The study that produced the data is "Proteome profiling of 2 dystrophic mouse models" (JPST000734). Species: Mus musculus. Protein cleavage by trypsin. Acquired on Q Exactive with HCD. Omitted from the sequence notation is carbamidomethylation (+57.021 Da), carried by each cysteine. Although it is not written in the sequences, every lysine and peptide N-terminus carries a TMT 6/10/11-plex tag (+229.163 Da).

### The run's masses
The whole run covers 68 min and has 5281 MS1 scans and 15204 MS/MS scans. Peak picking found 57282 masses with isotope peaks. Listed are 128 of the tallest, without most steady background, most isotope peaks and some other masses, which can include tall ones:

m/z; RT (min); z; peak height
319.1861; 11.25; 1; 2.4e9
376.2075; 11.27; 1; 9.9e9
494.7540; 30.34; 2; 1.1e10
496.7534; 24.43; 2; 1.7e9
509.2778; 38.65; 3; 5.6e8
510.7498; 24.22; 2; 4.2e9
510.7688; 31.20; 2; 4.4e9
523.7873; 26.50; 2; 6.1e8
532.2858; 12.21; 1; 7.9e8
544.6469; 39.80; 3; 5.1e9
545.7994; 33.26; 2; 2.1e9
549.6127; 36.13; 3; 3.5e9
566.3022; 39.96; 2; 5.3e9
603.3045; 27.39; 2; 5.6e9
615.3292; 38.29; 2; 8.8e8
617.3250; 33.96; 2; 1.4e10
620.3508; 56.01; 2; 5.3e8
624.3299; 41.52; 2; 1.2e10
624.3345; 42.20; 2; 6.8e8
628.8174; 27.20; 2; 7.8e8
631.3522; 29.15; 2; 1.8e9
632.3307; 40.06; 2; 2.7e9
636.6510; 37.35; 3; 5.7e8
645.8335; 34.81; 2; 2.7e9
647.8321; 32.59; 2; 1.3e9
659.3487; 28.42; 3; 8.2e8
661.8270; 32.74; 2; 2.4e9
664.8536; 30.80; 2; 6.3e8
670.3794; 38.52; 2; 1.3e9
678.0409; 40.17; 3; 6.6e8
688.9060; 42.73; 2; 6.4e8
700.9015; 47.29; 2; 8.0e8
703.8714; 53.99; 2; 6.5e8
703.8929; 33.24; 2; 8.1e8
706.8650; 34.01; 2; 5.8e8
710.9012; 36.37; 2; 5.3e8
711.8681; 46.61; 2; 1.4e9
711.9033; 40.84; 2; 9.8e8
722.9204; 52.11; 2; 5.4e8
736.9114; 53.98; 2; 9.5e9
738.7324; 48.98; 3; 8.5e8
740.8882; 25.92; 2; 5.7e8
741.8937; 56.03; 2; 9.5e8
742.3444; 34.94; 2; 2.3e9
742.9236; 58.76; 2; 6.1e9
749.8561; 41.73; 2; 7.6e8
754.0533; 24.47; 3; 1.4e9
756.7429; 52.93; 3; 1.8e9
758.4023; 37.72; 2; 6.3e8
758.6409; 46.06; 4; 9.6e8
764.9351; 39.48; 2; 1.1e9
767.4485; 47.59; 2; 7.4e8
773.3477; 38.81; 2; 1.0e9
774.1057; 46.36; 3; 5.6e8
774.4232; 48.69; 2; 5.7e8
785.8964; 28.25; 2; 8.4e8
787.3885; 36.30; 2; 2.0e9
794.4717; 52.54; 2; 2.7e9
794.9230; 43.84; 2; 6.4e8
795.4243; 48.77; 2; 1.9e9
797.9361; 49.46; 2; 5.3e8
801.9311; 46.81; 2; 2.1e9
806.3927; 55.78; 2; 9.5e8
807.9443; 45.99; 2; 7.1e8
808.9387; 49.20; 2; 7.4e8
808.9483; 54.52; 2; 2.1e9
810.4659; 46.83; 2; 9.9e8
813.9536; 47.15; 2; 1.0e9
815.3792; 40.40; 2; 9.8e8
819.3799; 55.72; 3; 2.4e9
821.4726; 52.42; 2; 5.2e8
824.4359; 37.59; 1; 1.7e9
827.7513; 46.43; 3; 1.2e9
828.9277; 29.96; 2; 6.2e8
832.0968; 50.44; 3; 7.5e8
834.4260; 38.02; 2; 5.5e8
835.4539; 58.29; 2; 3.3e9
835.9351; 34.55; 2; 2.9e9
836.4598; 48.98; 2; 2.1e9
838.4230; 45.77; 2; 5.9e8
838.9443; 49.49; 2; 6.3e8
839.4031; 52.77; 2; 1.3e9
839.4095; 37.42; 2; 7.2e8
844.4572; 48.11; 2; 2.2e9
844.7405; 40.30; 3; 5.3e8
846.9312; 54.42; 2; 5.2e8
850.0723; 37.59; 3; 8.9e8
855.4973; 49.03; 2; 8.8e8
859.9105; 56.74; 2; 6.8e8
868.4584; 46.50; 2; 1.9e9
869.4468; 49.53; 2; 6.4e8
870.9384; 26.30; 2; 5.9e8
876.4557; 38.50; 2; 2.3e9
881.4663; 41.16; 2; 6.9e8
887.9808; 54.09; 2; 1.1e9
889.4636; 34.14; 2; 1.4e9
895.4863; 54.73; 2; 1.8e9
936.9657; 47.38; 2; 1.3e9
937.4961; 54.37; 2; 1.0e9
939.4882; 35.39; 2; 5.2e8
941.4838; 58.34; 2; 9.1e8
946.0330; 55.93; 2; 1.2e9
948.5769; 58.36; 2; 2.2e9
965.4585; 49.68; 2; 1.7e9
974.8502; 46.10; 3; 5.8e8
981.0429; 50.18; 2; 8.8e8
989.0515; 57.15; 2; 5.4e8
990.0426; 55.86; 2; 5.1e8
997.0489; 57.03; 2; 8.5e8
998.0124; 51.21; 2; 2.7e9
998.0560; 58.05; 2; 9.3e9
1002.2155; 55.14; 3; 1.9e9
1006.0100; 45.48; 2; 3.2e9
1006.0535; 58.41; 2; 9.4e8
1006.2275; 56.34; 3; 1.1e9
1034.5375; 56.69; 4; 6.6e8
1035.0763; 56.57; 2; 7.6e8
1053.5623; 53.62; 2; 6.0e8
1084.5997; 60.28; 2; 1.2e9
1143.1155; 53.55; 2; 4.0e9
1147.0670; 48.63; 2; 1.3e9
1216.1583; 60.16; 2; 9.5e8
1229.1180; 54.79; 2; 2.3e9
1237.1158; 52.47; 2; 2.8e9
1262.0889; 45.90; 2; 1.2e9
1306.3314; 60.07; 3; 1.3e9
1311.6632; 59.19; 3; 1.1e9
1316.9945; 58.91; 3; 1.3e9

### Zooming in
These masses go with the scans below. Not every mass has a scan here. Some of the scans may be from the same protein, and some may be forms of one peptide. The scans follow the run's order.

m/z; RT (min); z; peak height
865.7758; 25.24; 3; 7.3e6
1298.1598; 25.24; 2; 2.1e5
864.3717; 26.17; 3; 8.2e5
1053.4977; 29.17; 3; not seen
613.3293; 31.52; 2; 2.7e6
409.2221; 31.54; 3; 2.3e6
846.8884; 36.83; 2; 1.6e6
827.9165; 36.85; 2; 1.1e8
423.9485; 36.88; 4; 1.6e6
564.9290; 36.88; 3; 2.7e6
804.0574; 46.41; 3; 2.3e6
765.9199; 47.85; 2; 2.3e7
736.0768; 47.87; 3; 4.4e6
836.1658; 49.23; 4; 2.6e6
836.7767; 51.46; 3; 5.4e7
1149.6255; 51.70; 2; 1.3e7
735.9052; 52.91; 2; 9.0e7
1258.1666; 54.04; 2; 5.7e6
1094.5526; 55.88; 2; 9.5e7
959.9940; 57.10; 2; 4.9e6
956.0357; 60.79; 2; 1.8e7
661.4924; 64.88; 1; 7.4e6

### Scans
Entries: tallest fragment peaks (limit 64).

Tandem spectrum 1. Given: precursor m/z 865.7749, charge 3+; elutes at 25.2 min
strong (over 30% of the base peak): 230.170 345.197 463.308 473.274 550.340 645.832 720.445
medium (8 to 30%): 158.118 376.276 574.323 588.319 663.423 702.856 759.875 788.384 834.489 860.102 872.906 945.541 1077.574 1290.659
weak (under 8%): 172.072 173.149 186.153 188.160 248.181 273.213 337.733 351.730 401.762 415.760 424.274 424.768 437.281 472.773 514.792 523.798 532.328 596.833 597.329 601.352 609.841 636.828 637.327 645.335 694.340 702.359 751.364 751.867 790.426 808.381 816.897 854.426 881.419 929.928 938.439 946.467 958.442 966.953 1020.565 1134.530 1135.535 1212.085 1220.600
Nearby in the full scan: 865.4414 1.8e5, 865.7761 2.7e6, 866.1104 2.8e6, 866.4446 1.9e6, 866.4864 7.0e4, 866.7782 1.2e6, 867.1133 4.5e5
Matched peaks: 376.276 = y1; 463.308 = y2; 550.340 = y3; 663.423 = y4; 720.445 = y5; 834.489 = y6; 1077.574 = y9; 345.197 = b1; 351.730 = b2 2+; 415.760 = b3 2+; 945.541 = b4; 473.274 = b4 2+; 523.798 = b5 2+; 588.319 = b6 2+; 1290.659 = b7; 645.832 = b7 2+; 702.856 = b8 2+; 759.875 = b9 2+; 788.384 = b10 2+; 816.897 = b11 2+; 881.419 = b12 2+; 938.439 = b13 2+; 966.953 = b14 2+; 532.328 = y3-H2O; 514.792 = b5-H2O 2+; 636.828 = b7-H2O 2+; 694.340 = b8-NH3 2+; 751.364 = b9-NH3 2+; 808.381 = b11-NH3 2+; 872.906 = b12-NH3 2+; 929.928 = b13-NH3 2+; 958.442 = b14-NH3 2+; 860.102 = precursor-NH3 3+; 172.072 = internal NG; 601.352 = internal KQD; 230.170 = intact tag; 637.327 = b7-H2O 2+ isotope; 751.867 = b9-NH3 2+ isotope
Putative peptide: DKQDTEDNNGGENGISSK, 0.99
From: Myosin light chain kinase family, member 4 (Mylk4, A0A5F8MPR5)

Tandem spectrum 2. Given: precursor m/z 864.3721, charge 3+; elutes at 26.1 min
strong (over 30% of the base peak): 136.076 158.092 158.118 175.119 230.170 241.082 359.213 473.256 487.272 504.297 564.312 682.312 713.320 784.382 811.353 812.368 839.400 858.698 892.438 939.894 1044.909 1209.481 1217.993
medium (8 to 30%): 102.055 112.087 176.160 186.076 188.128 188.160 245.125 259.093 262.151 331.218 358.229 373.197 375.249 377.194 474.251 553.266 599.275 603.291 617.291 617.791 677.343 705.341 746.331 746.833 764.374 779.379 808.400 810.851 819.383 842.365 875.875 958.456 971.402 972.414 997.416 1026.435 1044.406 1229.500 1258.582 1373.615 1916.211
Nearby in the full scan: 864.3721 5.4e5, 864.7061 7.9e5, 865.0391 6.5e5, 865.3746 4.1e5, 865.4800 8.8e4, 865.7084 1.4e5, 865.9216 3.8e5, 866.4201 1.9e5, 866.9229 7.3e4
Matched peaks: 175.119 = y1; 262.151 = y2; 599.275 = y5; 713.320 = y6; 842.365 = y7; 971.402 = y8; 1229.500 = y10; 359.213 = b1; 487.272 = b2; 705.341 = b3; 819.383 = b4; 617.291 = b7 2+; 746.331 = b9 2+; 810.851 = b10 2+; 939.894 = b12 2+; 158.092 = y1-NH3; 245.125 = y2-NH3; 1044.406 = y16-NH3 2+; 958.456 = b5-NH3; 331.218 = a1; 677.343 = a3; 858.698 = precursor-NH3 3+; 102.055 = immonium E; 112.087 = immonium R-NH3; 136.076 = immonium Y; 230.170 = intact tag; 617.791 = b7 2+ isotope; 746.833 = b9 2+ isotope; 811.353 = b10 2+ isotope; 972.414 = y8 isotope; 1044.909 = y16-NH3 2+ isotope
Putative peptide: EQW(diox)NREEEEEEENSYSSR, 0.90
From: Serine/threonine/tyrosine-interacting-like protein 2 (Styxl2, Q148W8)

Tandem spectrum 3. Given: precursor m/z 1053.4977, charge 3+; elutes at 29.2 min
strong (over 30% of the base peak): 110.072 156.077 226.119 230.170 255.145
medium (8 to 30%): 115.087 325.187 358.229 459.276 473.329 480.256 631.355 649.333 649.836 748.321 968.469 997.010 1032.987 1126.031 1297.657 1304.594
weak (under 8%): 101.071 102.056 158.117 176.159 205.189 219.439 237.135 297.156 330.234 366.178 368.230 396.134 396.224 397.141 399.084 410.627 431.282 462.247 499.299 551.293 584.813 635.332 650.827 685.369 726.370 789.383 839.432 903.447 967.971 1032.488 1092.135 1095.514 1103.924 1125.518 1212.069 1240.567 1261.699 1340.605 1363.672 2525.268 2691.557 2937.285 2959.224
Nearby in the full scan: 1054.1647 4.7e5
Matched peaks: 156.077 = y1; 255.145 = y2; 480.256 = y4; 551.293 = y5; 1095.514 = y11; 358.229 = b1; 459.276 = b2; 685.369 = b4; 584.813 = b8 2+; 1297.657 = b9; 649.333 = b9 2+; 726.370 = b11 2+; 903.447 = b14 2+; 967.971 = b15 2+; 1032.488 = b16 2+; 1125.518 = b18 2+; 1304.594 = b22 2+; 237.135 = y2-H2O; 366.178 = y3-NH3; 462.247 = y4-H2O; 330.234 = a1; 431.282 = a2; 226.119 = internal PQ; 297.156 = internal APQ; 325.187 = internal PQV; 396.224 = internal APQV; 101.071 = immonium Q; 102.056 = immonium E; 110.072 = immonium H; 230.170 = intact tag; 649.836 = b9 2+ isotope
Putative peptide: QTPERPTEEPGPQEEEGETAGEAPQVH, 0.99
From: Spectrin beta chain, erythrocytic (Sptb, P15508)

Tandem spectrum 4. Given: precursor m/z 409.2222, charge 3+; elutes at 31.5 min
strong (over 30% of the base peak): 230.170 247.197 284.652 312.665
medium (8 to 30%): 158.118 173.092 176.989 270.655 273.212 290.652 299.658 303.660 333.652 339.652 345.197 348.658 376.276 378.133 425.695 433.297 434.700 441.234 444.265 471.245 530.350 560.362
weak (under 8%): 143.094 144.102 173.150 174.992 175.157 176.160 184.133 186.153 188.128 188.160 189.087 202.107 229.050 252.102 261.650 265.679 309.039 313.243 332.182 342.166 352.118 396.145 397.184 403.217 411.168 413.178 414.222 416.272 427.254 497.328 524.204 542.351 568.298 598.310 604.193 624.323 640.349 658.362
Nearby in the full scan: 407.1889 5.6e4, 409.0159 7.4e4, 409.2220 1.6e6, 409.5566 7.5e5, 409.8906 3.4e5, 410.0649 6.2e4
Matched peaks: 376.276 = y1; 433.297 = y2; 530.350 = y3; 265.679 = y3 2+; 342.166 = y4 2+; 441.234 = y6 2+; 345.197 = b1; 444.265 = b2; 333.652 = y4-NH3 2+; 416.272 = a2; 403.217 = precursor-H2O 3+; 230.170 = intact tag
Putative peptide: DVVDPGK, carrying a calcium ion in place of two protons (+37.947 Da) at an undetermined site, 0.90
From: Filamin-C (Flnc, Q8VHX6)

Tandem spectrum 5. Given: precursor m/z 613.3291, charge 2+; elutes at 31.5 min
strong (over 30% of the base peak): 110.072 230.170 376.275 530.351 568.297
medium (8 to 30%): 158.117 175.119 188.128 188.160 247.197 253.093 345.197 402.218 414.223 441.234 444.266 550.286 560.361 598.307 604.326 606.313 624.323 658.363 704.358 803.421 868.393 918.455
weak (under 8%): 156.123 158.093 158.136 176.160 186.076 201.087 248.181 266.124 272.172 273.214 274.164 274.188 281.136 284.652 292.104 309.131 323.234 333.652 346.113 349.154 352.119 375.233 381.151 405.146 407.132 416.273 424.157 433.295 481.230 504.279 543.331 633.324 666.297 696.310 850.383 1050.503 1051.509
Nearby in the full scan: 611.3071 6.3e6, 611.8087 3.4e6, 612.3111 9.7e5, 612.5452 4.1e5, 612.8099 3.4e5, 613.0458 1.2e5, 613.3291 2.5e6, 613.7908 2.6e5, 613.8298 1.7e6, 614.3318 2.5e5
The same neutral mass as scan 4, in a different charge state and at about the same time. Shared peaks include scan 4's b1, b2, y1, y2, y3 and y6 2+.
Matched peaks: 376.275 = y1; 433.295 = y2; 530.351 = y3; 441.234 = y6 2+; 345.197 = b1; 444.266 = b2; 543.331 = b3; 696.310 = b4; 850.383 = b6; 666.297 = y4-NH3; 333.652 = y4-NH3 2+; 416.273 = a2; 604.326 = precursor-H2O 2+; 352.119 = internal VVD(ca); 230.170 = intact tag
Putative peptide: DVVDPGK + a calcium ion in place of two protons (+37.947 Da) (site open), 0.90
From: Filamin-C (Flnc, Q8VHX6)

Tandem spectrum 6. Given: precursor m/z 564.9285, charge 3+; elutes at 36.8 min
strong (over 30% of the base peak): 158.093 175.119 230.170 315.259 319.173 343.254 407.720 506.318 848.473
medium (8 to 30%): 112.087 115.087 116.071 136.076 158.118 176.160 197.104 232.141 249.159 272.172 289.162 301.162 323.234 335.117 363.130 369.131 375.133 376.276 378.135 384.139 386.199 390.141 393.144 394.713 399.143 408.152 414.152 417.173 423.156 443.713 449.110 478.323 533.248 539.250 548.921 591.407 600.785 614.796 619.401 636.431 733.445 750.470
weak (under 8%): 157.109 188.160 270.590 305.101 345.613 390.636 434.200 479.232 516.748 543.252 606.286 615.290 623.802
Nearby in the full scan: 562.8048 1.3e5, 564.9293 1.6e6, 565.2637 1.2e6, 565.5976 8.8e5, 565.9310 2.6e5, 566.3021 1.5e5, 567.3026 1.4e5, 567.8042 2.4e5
Matched peaks: 175.119 = y1; 232.141 = y2; 319.173 = y3; 423.156 = y8 2+; 343.254 = b1; 506.318 = b2; 619.401 = b3; 733.445 = b4; 848.473 = b5; 157.109 = y1-H2O; 158.093 = y1-NH3; 301.162 = y3-H2O; 335.117 = y6-H2O 2+; 414.152 = y8-H2O 2+; 315.259 = a1; 478.323 = a2; 591.407 = a3; 112.087 = immonium R-NH3; 136.076 = immonium Y; 230.170 = intact tag
Putative peptide: LYINDASSQDSGR with a calcium ion in place of two protons (+37.947 Da) (unlocalised), 0.90
From: Isoform 3 of Titin (Ttn, A2ASS6-3)

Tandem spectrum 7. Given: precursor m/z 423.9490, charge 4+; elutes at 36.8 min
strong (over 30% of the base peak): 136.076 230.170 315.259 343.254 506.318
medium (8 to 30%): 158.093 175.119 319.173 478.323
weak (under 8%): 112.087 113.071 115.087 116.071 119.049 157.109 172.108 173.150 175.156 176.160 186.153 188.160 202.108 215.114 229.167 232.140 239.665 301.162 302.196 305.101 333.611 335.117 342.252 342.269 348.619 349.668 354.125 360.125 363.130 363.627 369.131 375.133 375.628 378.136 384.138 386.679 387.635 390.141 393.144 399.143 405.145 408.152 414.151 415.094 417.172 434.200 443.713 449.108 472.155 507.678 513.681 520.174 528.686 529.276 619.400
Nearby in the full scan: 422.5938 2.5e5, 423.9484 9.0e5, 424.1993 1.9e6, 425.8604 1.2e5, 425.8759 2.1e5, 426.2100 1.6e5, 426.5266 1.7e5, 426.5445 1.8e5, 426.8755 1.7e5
Same neutral mass as scan 6, in a different charge state and at about the same time. Shared peaks include scan 6's b1, b2, b3, y1, y2 and y3.
Matched peaks: 175.119 = y1; 232.140 = y2; 319.173 = y3; 387.635 = y7 2+; 343.254 = b1; 506.318 = b2; 619.400 = b3; 157.109 = y1-H2O; 158.093 = y1-NH3; 215.114 = y2-NH3; 301.162 = y3-H2O; 335.117 = y6-H2O 2+; 414.151 = y8-H2O 2+; 528.686 = y10-H2O 2+; 315.259 = a1; 478.323 = a2; 112.087 = immonium R-NH3; 136.076 = immonium Y; 230.170 = intact tag
Putative peptide: LYINDASSQDSGR with a calcium ion in place of two protons (+37.947 Da) (unlocalised), 0.90
From: Isoform 3 of Titin (Ttn, A2ASS6-3)

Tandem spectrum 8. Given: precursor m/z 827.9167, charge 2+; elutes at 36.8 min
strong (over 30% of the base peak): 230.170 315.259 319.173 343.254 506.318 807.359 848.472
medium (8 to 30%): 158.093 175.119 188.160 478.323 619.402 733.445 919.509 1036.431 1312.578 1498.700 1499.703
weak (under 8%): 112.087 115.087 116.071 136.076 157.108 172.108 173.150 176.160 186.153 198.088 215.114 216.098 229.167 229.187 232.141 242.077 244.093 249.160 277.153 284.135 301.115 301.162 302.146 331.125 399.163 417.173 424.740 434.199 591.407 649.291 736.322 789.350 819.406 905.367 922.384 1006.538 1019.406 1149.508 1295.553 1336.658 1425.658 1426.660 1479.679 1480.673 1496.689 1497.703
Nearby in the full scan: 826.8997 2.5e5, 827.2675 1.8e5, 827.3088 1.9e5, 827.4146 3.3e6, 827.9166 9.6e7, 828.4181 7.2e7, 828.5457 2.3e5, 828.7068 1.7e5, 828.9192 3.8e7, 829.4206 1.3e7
Compared with scan 6, the neutral mass is about 37.94 Da lighter. Recurring here: that scan's b1, b2, b3, b4, b5, y1, y2 and y3.
Matched peaks: 175.119 = y1; 232.141 = y2; 319.173 = y3; 434.199 = y4; 649.291 = y6; 736.322 = y7; 807.359 = y8; 922.384 = y9; 1036.431 = y10; 1149.508 = y11; 1312.578 = y12; 343.254 = b1; 506.318 = b2; 619.402 = b3; 733.445 = b4; 848.472 = b5; 919.509 = b6; 1006.538 = b7; 1336.658 = b10; 157.108 = y1-H2O; 158.093 = y1-NH3; 215.114 = y2-NH3; 301.162 = y3-H2O; 302.146 = y3-NH3; 417.173 = y4-NH3; 789.350 = y8-H2O; 905.367 = y9-NH3; 1019.406 = y10-NH3; 1295.553 = y12-NH3; 315.259 = a1; 478.323 = a2; 591.407 = a3; 819.406 = precursor-NH3 2+; 198.088 = internal SQ-H2O; 216.098 = internal SQ; 244.093 = internal QD; 249.160 = internal YI-CO; 277.153 = internal YI; 301.115 = internal NDA; 331.125 = internal SQD; 112.087 = immonium R-NH3; 136.076 = immonium Y; 230.170 = intact tag
Putative peptide: LYINDASSQDSGR, 0.99
From: Isoform 3 of Titin (Ttn, A2ASS6-3)

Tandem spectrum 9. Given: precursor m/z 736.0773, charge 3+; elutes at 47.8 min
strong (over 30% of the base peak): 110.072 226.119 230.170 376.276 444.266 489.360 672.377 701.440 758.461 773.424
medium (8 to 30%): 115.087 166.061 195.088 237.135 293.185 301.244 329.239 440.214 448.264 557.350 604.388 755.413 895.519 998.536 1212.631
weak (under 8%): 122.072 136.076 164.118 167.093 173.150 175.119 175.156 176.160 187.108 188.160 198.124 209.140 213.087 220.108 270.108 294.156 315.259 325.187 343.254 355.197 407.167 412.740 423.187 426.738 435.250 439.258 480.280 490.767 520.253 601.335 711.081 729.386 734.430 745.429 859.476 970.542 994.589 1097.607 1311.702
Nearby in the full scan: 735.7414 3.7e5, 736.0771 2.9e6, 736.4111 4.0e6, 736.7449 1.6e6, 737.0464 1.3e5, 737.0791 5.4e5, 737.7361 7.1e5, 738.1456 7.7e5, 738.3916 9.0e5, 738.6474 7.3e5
Matched peaks: 376.276 = y1; 489.360 = y2; 604.388 = y3; 701.440 = y4; 758.461 = y5; 895.519 = y6; 448.264 = y6 2+; 994.589 = y7; 329.239 = b1; 444.266 = b2; 557.350 = b3; 672.377 = b4; 773.424 = b5; 998.536 = b7; 1097.607 = b8; 1212.631 = b9; 1311.702 = b10; 439.258 = y6-H2O 2+; 755.413 = b5-H2O; 301.244 = a1; 745.429 = a5; 970.542 = a7; 167.093 = internal HG-CO; 195.088 = internal HG; 198.124 = internal PQ-CO; 209.140 = internal VH-CO; 213.087 = internal PD; 226.119 = internal PQ; 237.135 = internal VH; 270.108 = internal GPD; 294.156 = internal VHG; 325.187 = internal PQV; 407.167 = internal HGPD; 440.214 = internal PQVD; 110.072 = immonium H; 230.170 = intact tag
Putative peptide: VDIDTPQVDVHGPDLK, 0.99
From: AHNAK nucleoprotein (Ahnak, E9Q616)

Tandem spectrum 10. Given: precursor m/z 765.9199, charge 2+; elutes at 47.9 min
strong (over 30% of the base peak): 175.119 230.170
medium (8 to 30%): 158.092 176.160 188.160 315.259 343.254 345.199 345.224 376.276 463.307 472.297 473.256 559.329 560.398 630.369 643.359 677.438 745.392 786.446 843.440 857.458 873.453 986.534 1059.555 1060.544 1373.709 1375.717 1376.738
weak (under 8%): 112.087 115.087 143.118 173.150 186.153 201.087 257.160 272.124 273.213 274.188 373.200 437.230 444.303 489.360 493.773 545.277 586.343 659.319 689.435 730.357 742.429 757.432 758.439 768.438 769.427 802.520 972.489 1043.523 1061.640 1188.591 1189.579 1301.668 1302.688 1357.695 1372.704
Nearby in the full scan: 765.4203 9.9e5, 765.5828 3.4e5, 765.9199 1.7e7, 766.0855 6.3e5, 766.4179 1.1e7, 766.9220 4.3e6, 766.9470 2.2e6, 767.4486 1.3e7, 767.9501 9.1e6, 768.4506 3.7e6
Matched peaks: 175.119 = y1; 274.188 = y2; 345.224 = y3; 786.446 = y7; 1188.591 = y11; 343.254 = b1; 472.297 = b2; 559.329 = b3; 630.369 = b4; 745.392 = b5; 873.453 = b6; 986.534 = b7; 158.092 = y1-NH3; 257.160 = y2-NH3; 768.438 = y7-H2O; 769.427 = y7-NH3; 315.259 = a1; 444.303 = a2; 272.124 = internal AEA; 112.087 = immonium R-NH3; 230.170 = intact tag
Putative peptide: LESADQLAEAVR, 0.99
From: eEF1A lysine and N-terminal methyltransferase (Mettl13, Q91YR5)

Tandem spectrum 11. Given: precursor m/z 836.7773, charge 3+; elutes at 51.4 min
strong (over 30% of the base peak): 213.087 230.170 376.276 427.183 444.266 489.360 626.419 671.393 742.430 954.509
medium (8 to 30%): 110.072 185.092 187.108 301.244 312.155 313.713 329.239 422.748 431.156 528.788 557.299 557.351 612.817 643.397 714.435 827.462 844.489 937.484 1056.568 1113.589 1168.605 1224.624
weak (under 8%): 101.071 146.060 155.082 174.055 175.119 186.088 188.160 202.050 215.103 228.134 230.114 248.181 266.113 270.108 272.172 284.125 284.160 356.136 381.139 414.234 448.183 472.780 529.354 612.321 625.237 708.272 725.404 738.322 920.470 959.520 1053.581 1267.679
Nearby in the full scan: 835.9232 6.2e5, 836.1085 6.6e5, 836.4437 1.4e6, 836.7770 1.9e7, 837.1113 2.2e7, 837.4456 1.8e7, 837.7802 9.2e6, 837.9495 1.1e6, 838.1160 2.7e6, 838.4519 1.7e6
Matched peaks: 376.276 = y1; 489.360 = y2; 626.419 = y3; 313.713 = y3 2+; 844.489 = y4; 422.748 = y4 2+; 959.520 = y5; 1056.568 = y6; 528.788 = y6 2+; 1113.589 = y7; 557.299 = y7 2+; 329.239 = b1; 444.266 = b2; 557.351 = b3; 671.393 = b4; 742.430 = b5; 954.509 = b7; 1053.581 = b8; 1168.605 = b9; 1267.679 = b10; 827.462 = y4-NH3; 414.234 = y4-NH3 2+; 1224.624 = y8-NH3; 612.321 = y8-H2O 2+; 612.817 = y8-NH3 2+; 725.404 = b5-NH3; 937.484 = b7-NH3; 301.244 = a1; 529.354 = a3; 643.397 = a4; 714.435 = a5; 155.082 = internal GP; 185.092 = internal PD-CO; 186.088 = internal NA; 187.108 = internal DV-CO; 213.087 = internal PD; 215.103 = internal DV; 228.134 = internal IN; 270.108 = internal GPD; 284.125 = internal APD; 312.155 = internal PDV; 356.136 = internal W(diox)H; 427.183 = internal PDVD; 431.156 = internal PDW(diox); 101.071 = immonium Q; 110.072 = immonium H; 230.170 = intact tag
Putative peptide: VDINAPDVDVQGPDW(diox)HLK, 0.90
From: AHNAK nucleoprotein (Ahnak, E9Q616)

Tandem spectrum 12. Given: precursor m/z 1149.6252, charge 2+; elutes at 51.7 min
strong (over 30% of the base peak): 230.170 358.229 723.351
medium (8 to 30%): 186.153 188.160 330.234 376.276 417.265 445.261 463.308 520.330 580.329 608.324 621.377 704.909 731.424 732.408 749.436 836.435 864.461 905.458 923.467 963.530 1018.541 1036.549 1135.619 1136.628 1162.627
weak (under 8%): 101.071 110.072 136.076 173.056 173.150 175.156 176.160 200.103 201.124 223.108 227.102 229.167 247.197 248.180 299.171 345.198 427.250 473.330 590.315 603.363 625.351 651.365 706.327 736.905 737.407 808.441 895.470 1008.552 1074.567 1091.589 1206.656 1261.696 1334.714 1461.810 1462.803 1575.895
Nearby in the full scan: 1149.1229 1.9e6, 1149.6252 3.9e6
Matched peaks: 376.276 = y1; 463.308 = y2; 520.330 = y3; 621.377 = y4; 749.436 = y5; 864.461 = y6; 963.530 = y7; 1091.589 = y8; 1162.627 = y9; 1261.696 = y10; 1461.810 = y12; 358.229 = b1; 445.261 = b2; 608.324 = b3; 723.351 = b4; 836.435 = b5; 923.467 = b6; 1036.549 = b7; 1135.619 = b8; 1206.656 = b9; 1334.714 = b10; 603.363 = y4-H2O; 731.424 = y5-H2O; 732.408 = y5-NH3; 1074.567 = y8-NH3; 427.250 = b2-H2O; 590.315 = b3-H2O; 706.327 = b4-NH3; 905.458 = b6-H2O; 1018.541 = b7-H2O; 330.234 = a1; 417.265 = a2; 580.329 = a3; 808.441 = a5; 895.470 = a6; 1008.552 = a7; 200.103 = internal AQ; 201.124 = internal IS; 299.171 = internal VAQ; 101.071 = immonium Q; 136.076 = immonium Y; 230.170 = intact tag; 1136.628 = b8 isotope; 1462.803 = y12 isotope
Putative peptide: QSYDISIVAQVDQTGSK as its M+1 isotope, 0.99
From: Histone-arginine methyltransferase CARM1 (Carm1, Q9WVG6)

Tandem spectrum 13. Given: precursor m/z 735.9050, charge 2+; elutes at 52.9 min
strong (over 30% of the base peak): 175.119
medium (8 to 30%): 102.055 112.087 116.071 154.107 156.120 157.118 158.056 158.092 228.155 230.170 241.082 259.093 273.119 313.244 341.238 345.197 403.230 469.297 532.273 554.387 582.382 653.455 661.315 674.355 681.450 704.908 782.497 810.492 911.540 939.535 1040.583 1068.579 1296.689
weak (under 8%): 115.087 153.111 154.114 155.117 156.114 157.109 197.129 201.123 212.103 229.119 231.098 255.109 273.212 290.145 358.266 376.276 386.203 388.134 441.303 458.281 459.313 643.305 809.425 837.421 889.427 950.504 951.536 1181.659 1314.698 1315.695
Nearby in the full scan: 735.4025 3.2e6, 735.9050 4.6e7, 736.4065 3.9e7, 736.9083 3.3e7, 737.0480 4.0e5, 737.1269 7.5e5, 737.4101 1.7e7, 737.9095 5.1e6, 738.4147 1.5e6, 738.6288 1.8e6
Matched peaks: 175.119 = y1; 290.145 = y2; 403.230 = y3; 532.273 = y4; 661.315 = y5; 810.492 = b5; 939.535 = b6; 1068.579 = b7; 1181.659 = b8; 1296.689 = b9; 157.109 = y1-H2O; 158.092 = y1-NH3; 273.119 = y2-NH3; 386.203 = y3-NH3; 643.305 = y5-H2O; 782.497 = a5; 911.540 = a6; 1040.583 = a7; 102.055 = immonium E; 112.087 = immonium R-NH3; 230.170 = intact tag
Putative peptide: VQPE(me)IEELDR, 0.85; other, 0.15
From: Synaptotagmin-5 (Syt5, Q9R0N5)

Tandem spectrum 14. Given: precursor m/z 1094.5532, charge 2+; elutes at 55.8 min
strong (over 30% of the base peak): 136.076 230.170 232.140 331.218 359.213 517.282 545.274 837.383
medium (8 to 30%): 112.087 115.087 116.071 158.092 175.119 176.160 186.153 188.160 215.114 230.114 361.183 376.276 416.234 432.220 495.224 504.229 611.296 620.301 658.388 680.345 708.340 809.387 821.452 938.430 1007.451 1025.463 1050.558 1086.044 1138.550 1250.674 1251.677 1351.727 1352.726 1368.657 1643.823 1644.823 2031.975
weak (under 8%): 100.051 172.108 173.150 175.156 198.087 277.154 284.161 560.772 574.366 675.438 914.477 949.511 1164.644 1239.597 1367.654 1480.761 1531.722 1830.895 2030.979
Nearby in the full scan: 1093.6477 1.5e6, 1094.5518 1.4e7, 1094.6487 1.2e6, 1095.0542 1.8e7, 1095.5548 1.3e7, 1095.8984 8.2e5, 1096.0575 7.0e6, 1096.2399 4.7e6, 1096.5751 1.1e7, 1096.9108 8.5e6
Matched peaks: 175.119 = y1; 232.140 = y2; 361.183 = y3; 432.220 = y4; 658.388 = y6; 821.452 = y7; 949.511 = y8; 1050.558 = y9; 1250.674 = y11; 1351.727 = y12; 1480.761 = y13; 359.213 = b1; 416.234 = b2; 545.274 = b3; 708.340 = b4; 837.383 = b5; 938.430 = b6; 1025.463 = b7; 1138.550 = b8; 1239.597 = b9; 1367.654 = b10; 158.092 = y1-NH3; 215.114 = y2-NH3; 1007.451 = b7-H2O; 331.218 = a1; 517.282 = a3; 680.345 = a4; 809.387 = a5; 1086.044 = precursor-NH3 2+; 230.114 = internal TQ; 277.154 = internal YL; 112.087 = immonium R-NH3; 136.076 = immonium Y; 230.170 = intact tag; 1251.677 = y11 isotope; 1352.726 = y12 isotope; 1368.657 = b10 isotope
Putative peptide: EGEYETSLTQYLLAEGR, 0.99
From: Isoform 3 of Titin (Ttn, A2ASS6-3)

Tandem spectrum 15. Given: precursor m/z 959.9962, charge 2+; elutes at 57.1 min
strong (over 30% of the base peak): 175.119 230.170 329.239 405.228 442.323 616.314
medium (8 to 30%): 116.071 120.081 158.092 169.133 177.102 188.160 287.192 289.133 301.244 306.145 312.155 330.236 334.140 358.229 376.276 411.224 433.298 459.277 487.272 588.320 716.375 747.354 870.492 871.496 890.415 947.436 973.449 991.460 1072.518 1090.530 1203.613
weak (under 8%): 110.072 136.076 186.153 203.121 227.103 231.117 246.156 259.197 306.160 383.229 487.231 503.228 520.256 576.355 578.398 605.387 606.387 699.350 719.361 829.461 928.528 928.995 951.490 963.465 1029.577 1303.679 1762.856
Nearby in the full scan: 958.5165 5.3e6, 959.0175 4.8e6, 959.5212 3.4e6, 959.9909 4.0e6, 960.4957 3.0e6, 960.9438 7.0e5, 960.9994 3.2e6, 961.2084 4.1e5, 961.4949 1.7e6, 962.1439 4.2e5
Matched peaks: 175.119 = y1; 306.160 = y2; 405.228 = y3; 520.256 = y4; 716.375 = y6; 829.461 = y7; 928.528 = y8; 1029.577 = y9; 1303.679 = y11; 287.192 = b1; 358.229 = b2; 487.272 = b3; 616.314 = b4; 747.354 = b5; 890.415 = b6; 991.460 = b7; 1090.530 = b8; 1203.613 = b9; 158.092 = y1-NH3; 289.133 = y2-NH3; 503.228 = y4-NH3; 699.350 = y6-NH3; 973.449 = b7-H2O; 1072.518 = b8-H2O; 259.197 = a1; 330.236 = a2; 459.277 = a3; 588.320 = a4; 719.361 = a5; 963.465 = a7; 951.490 = precursor-NH3 2+; 203.121 = internal VM-CO; 231.117 = internal VM; 312.155 = internal PVD; 411.224 = internal PVDV; 230.170 = intact tag
Putative peptide: GAEEME(me)TVIPVDVMR, 0.90
From: Parkinson disease protein 7 homolog (Park7, Q99LX0)

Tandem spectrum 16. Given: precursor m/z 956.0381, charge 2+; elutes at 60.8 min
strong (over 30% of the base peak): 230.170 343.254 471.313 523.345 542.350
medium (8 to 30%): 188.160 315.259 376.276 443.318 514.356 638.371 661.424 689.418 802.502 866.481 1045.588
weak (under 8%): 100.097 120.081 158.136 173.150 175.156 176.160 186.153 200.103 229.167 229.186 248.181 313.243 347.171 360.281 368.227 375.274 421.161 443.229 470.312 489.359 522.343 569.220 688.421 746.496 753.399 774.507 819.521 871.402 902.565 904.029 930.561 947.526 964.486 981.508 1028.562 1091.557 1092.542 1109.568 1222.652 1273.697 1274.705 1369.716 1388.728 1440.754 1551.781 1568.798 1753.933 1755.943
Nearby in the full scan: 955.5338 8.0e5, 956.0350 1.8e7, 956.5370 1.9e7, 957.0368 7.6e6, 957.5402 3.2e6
Matched peaks: 376.276 = y1; 523.345 = y2; 638.371 = y3; 753.399 = y4; 866.481 = y5; 981.508 = y6; 1109.568 = y7; 1222.652 = y8; 1369.716 = y9; 1440.754 = y10; 343.254 = b1; 471.313 = b2; 542.350 = b3; 689.418 = b4; 802.502 = b5; 930.561 = b6; 1045.588 = b7; 1273.697 = b9; 1388.728 = b10; 964.486 = y6-NH3; 1091.557 = y7-H2O; 1092.542 = y7-NH3; 1551.781 = y11-NH3; 1028.562 = b7-NH3; 315.259 = a1; 443.318 = a2; 514.356 = a3; 661.424 = a4; 774.507 = a5; 902.565 = a6; 947.526 = precursor-NH3 2+; 200.103 = internal QA; 347.171 = internal QAF; 120.081 = immonium F; 230.170 = intact tag; 1274.705 = b9 isotope
Putative peptide: LQAFLQDLDDFK, 0.99
From: Spectrin beta chain, erythrocytic (Sptb, P15508)

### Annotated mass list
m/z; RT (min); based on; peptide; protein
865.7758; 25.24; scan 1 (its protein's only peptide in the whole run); DKQDTEDNNGGENGISSK; Mylk4 (rests on one peptide)
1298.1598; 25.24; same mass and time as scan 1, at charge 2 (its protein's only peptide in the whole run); DKQDTEDNNGGENGISSK; Mylk4 (rests on one peptide)
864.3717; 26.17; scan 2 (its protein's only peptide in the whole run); EQW(diox)NREEEEEEENSYSSR; Styxl2 (rests on one peptide)
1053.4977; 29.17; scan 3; QTPERPTEEPGPQEEEGETAGEAPQVH; Sptb
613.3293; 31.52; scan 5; DVVDPGK with a calcium ion in place of two protons (+37.947 Da); the site is not settled; Flnc
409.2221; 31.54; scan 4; DVVDPGK + a calcium ion in place of two protons (+37.947 Da) (site open); Flnc
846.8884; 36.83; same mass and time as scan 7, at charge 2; LYINDASSQDSGR with a calcium ion in place of two protons (+37.947 Da); the site is not settled; Ttn
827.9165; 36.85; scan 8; LYINDASSQDSGR; Ttn
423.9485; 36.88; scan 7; LYINDASSQDSGR with a calcium ion in place of two protons (+37.947 Da) (unlocalised); Ttn
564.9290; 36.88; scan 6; LYINDASSQDSGR + a calcium ion in place of two protons (+37.947 Da) (site open); Ttn
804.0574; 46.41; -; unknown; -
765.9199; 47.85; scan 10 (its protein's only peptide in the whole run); LESADQLAEAVR; Mettl13 (rests on one peptide)
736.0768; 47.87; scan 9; VDIDTPQVDVHGPDLK; Ahnak
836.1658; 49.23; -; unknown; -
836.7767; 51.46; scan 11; VDINAPDVDVQGPDW(diox)HLK; Ahnak
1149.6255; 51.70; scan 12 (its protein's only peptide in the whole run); QSYDISIVAQVDQTGSK as its M+1 isotope; Carm1 (rests on one peptide)
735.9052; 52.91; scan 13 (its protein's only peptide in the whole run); VQPE(me)IEELDR; Syt5 (rests on one peptide)
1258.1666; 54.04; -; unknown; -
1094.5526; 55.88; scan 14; EGEYETSLTQYLLAEGR; Ttn
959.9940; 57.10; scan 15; GAEEME(me)TVIPVDVMR; Park7
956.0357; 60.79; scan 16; LQAFLQDLDDFK; Sptb
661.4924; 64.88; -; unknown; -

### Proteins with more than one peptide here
- Scans 3 and 16: 2 peptides of Spectrin beta chain, erythrocytic (Sptb, P15508). These scans cover residues 1055-1066 and 2071-2097 of its 2128 residues.
- Scans 6, 7, 8 and 14: 2 peptides of Isoform 3 of Titin (Ttn, A2ASS6-3). These scans cover residues 4172-4184 and 4790-4806 of its 5508 residues.
- Scans 9 and 11: 2 peptides of AHNAK nucleoprotein (Ahnak, E9Q616). These scans cover residues 732-747 and 2478-2495 of its 5656 residues.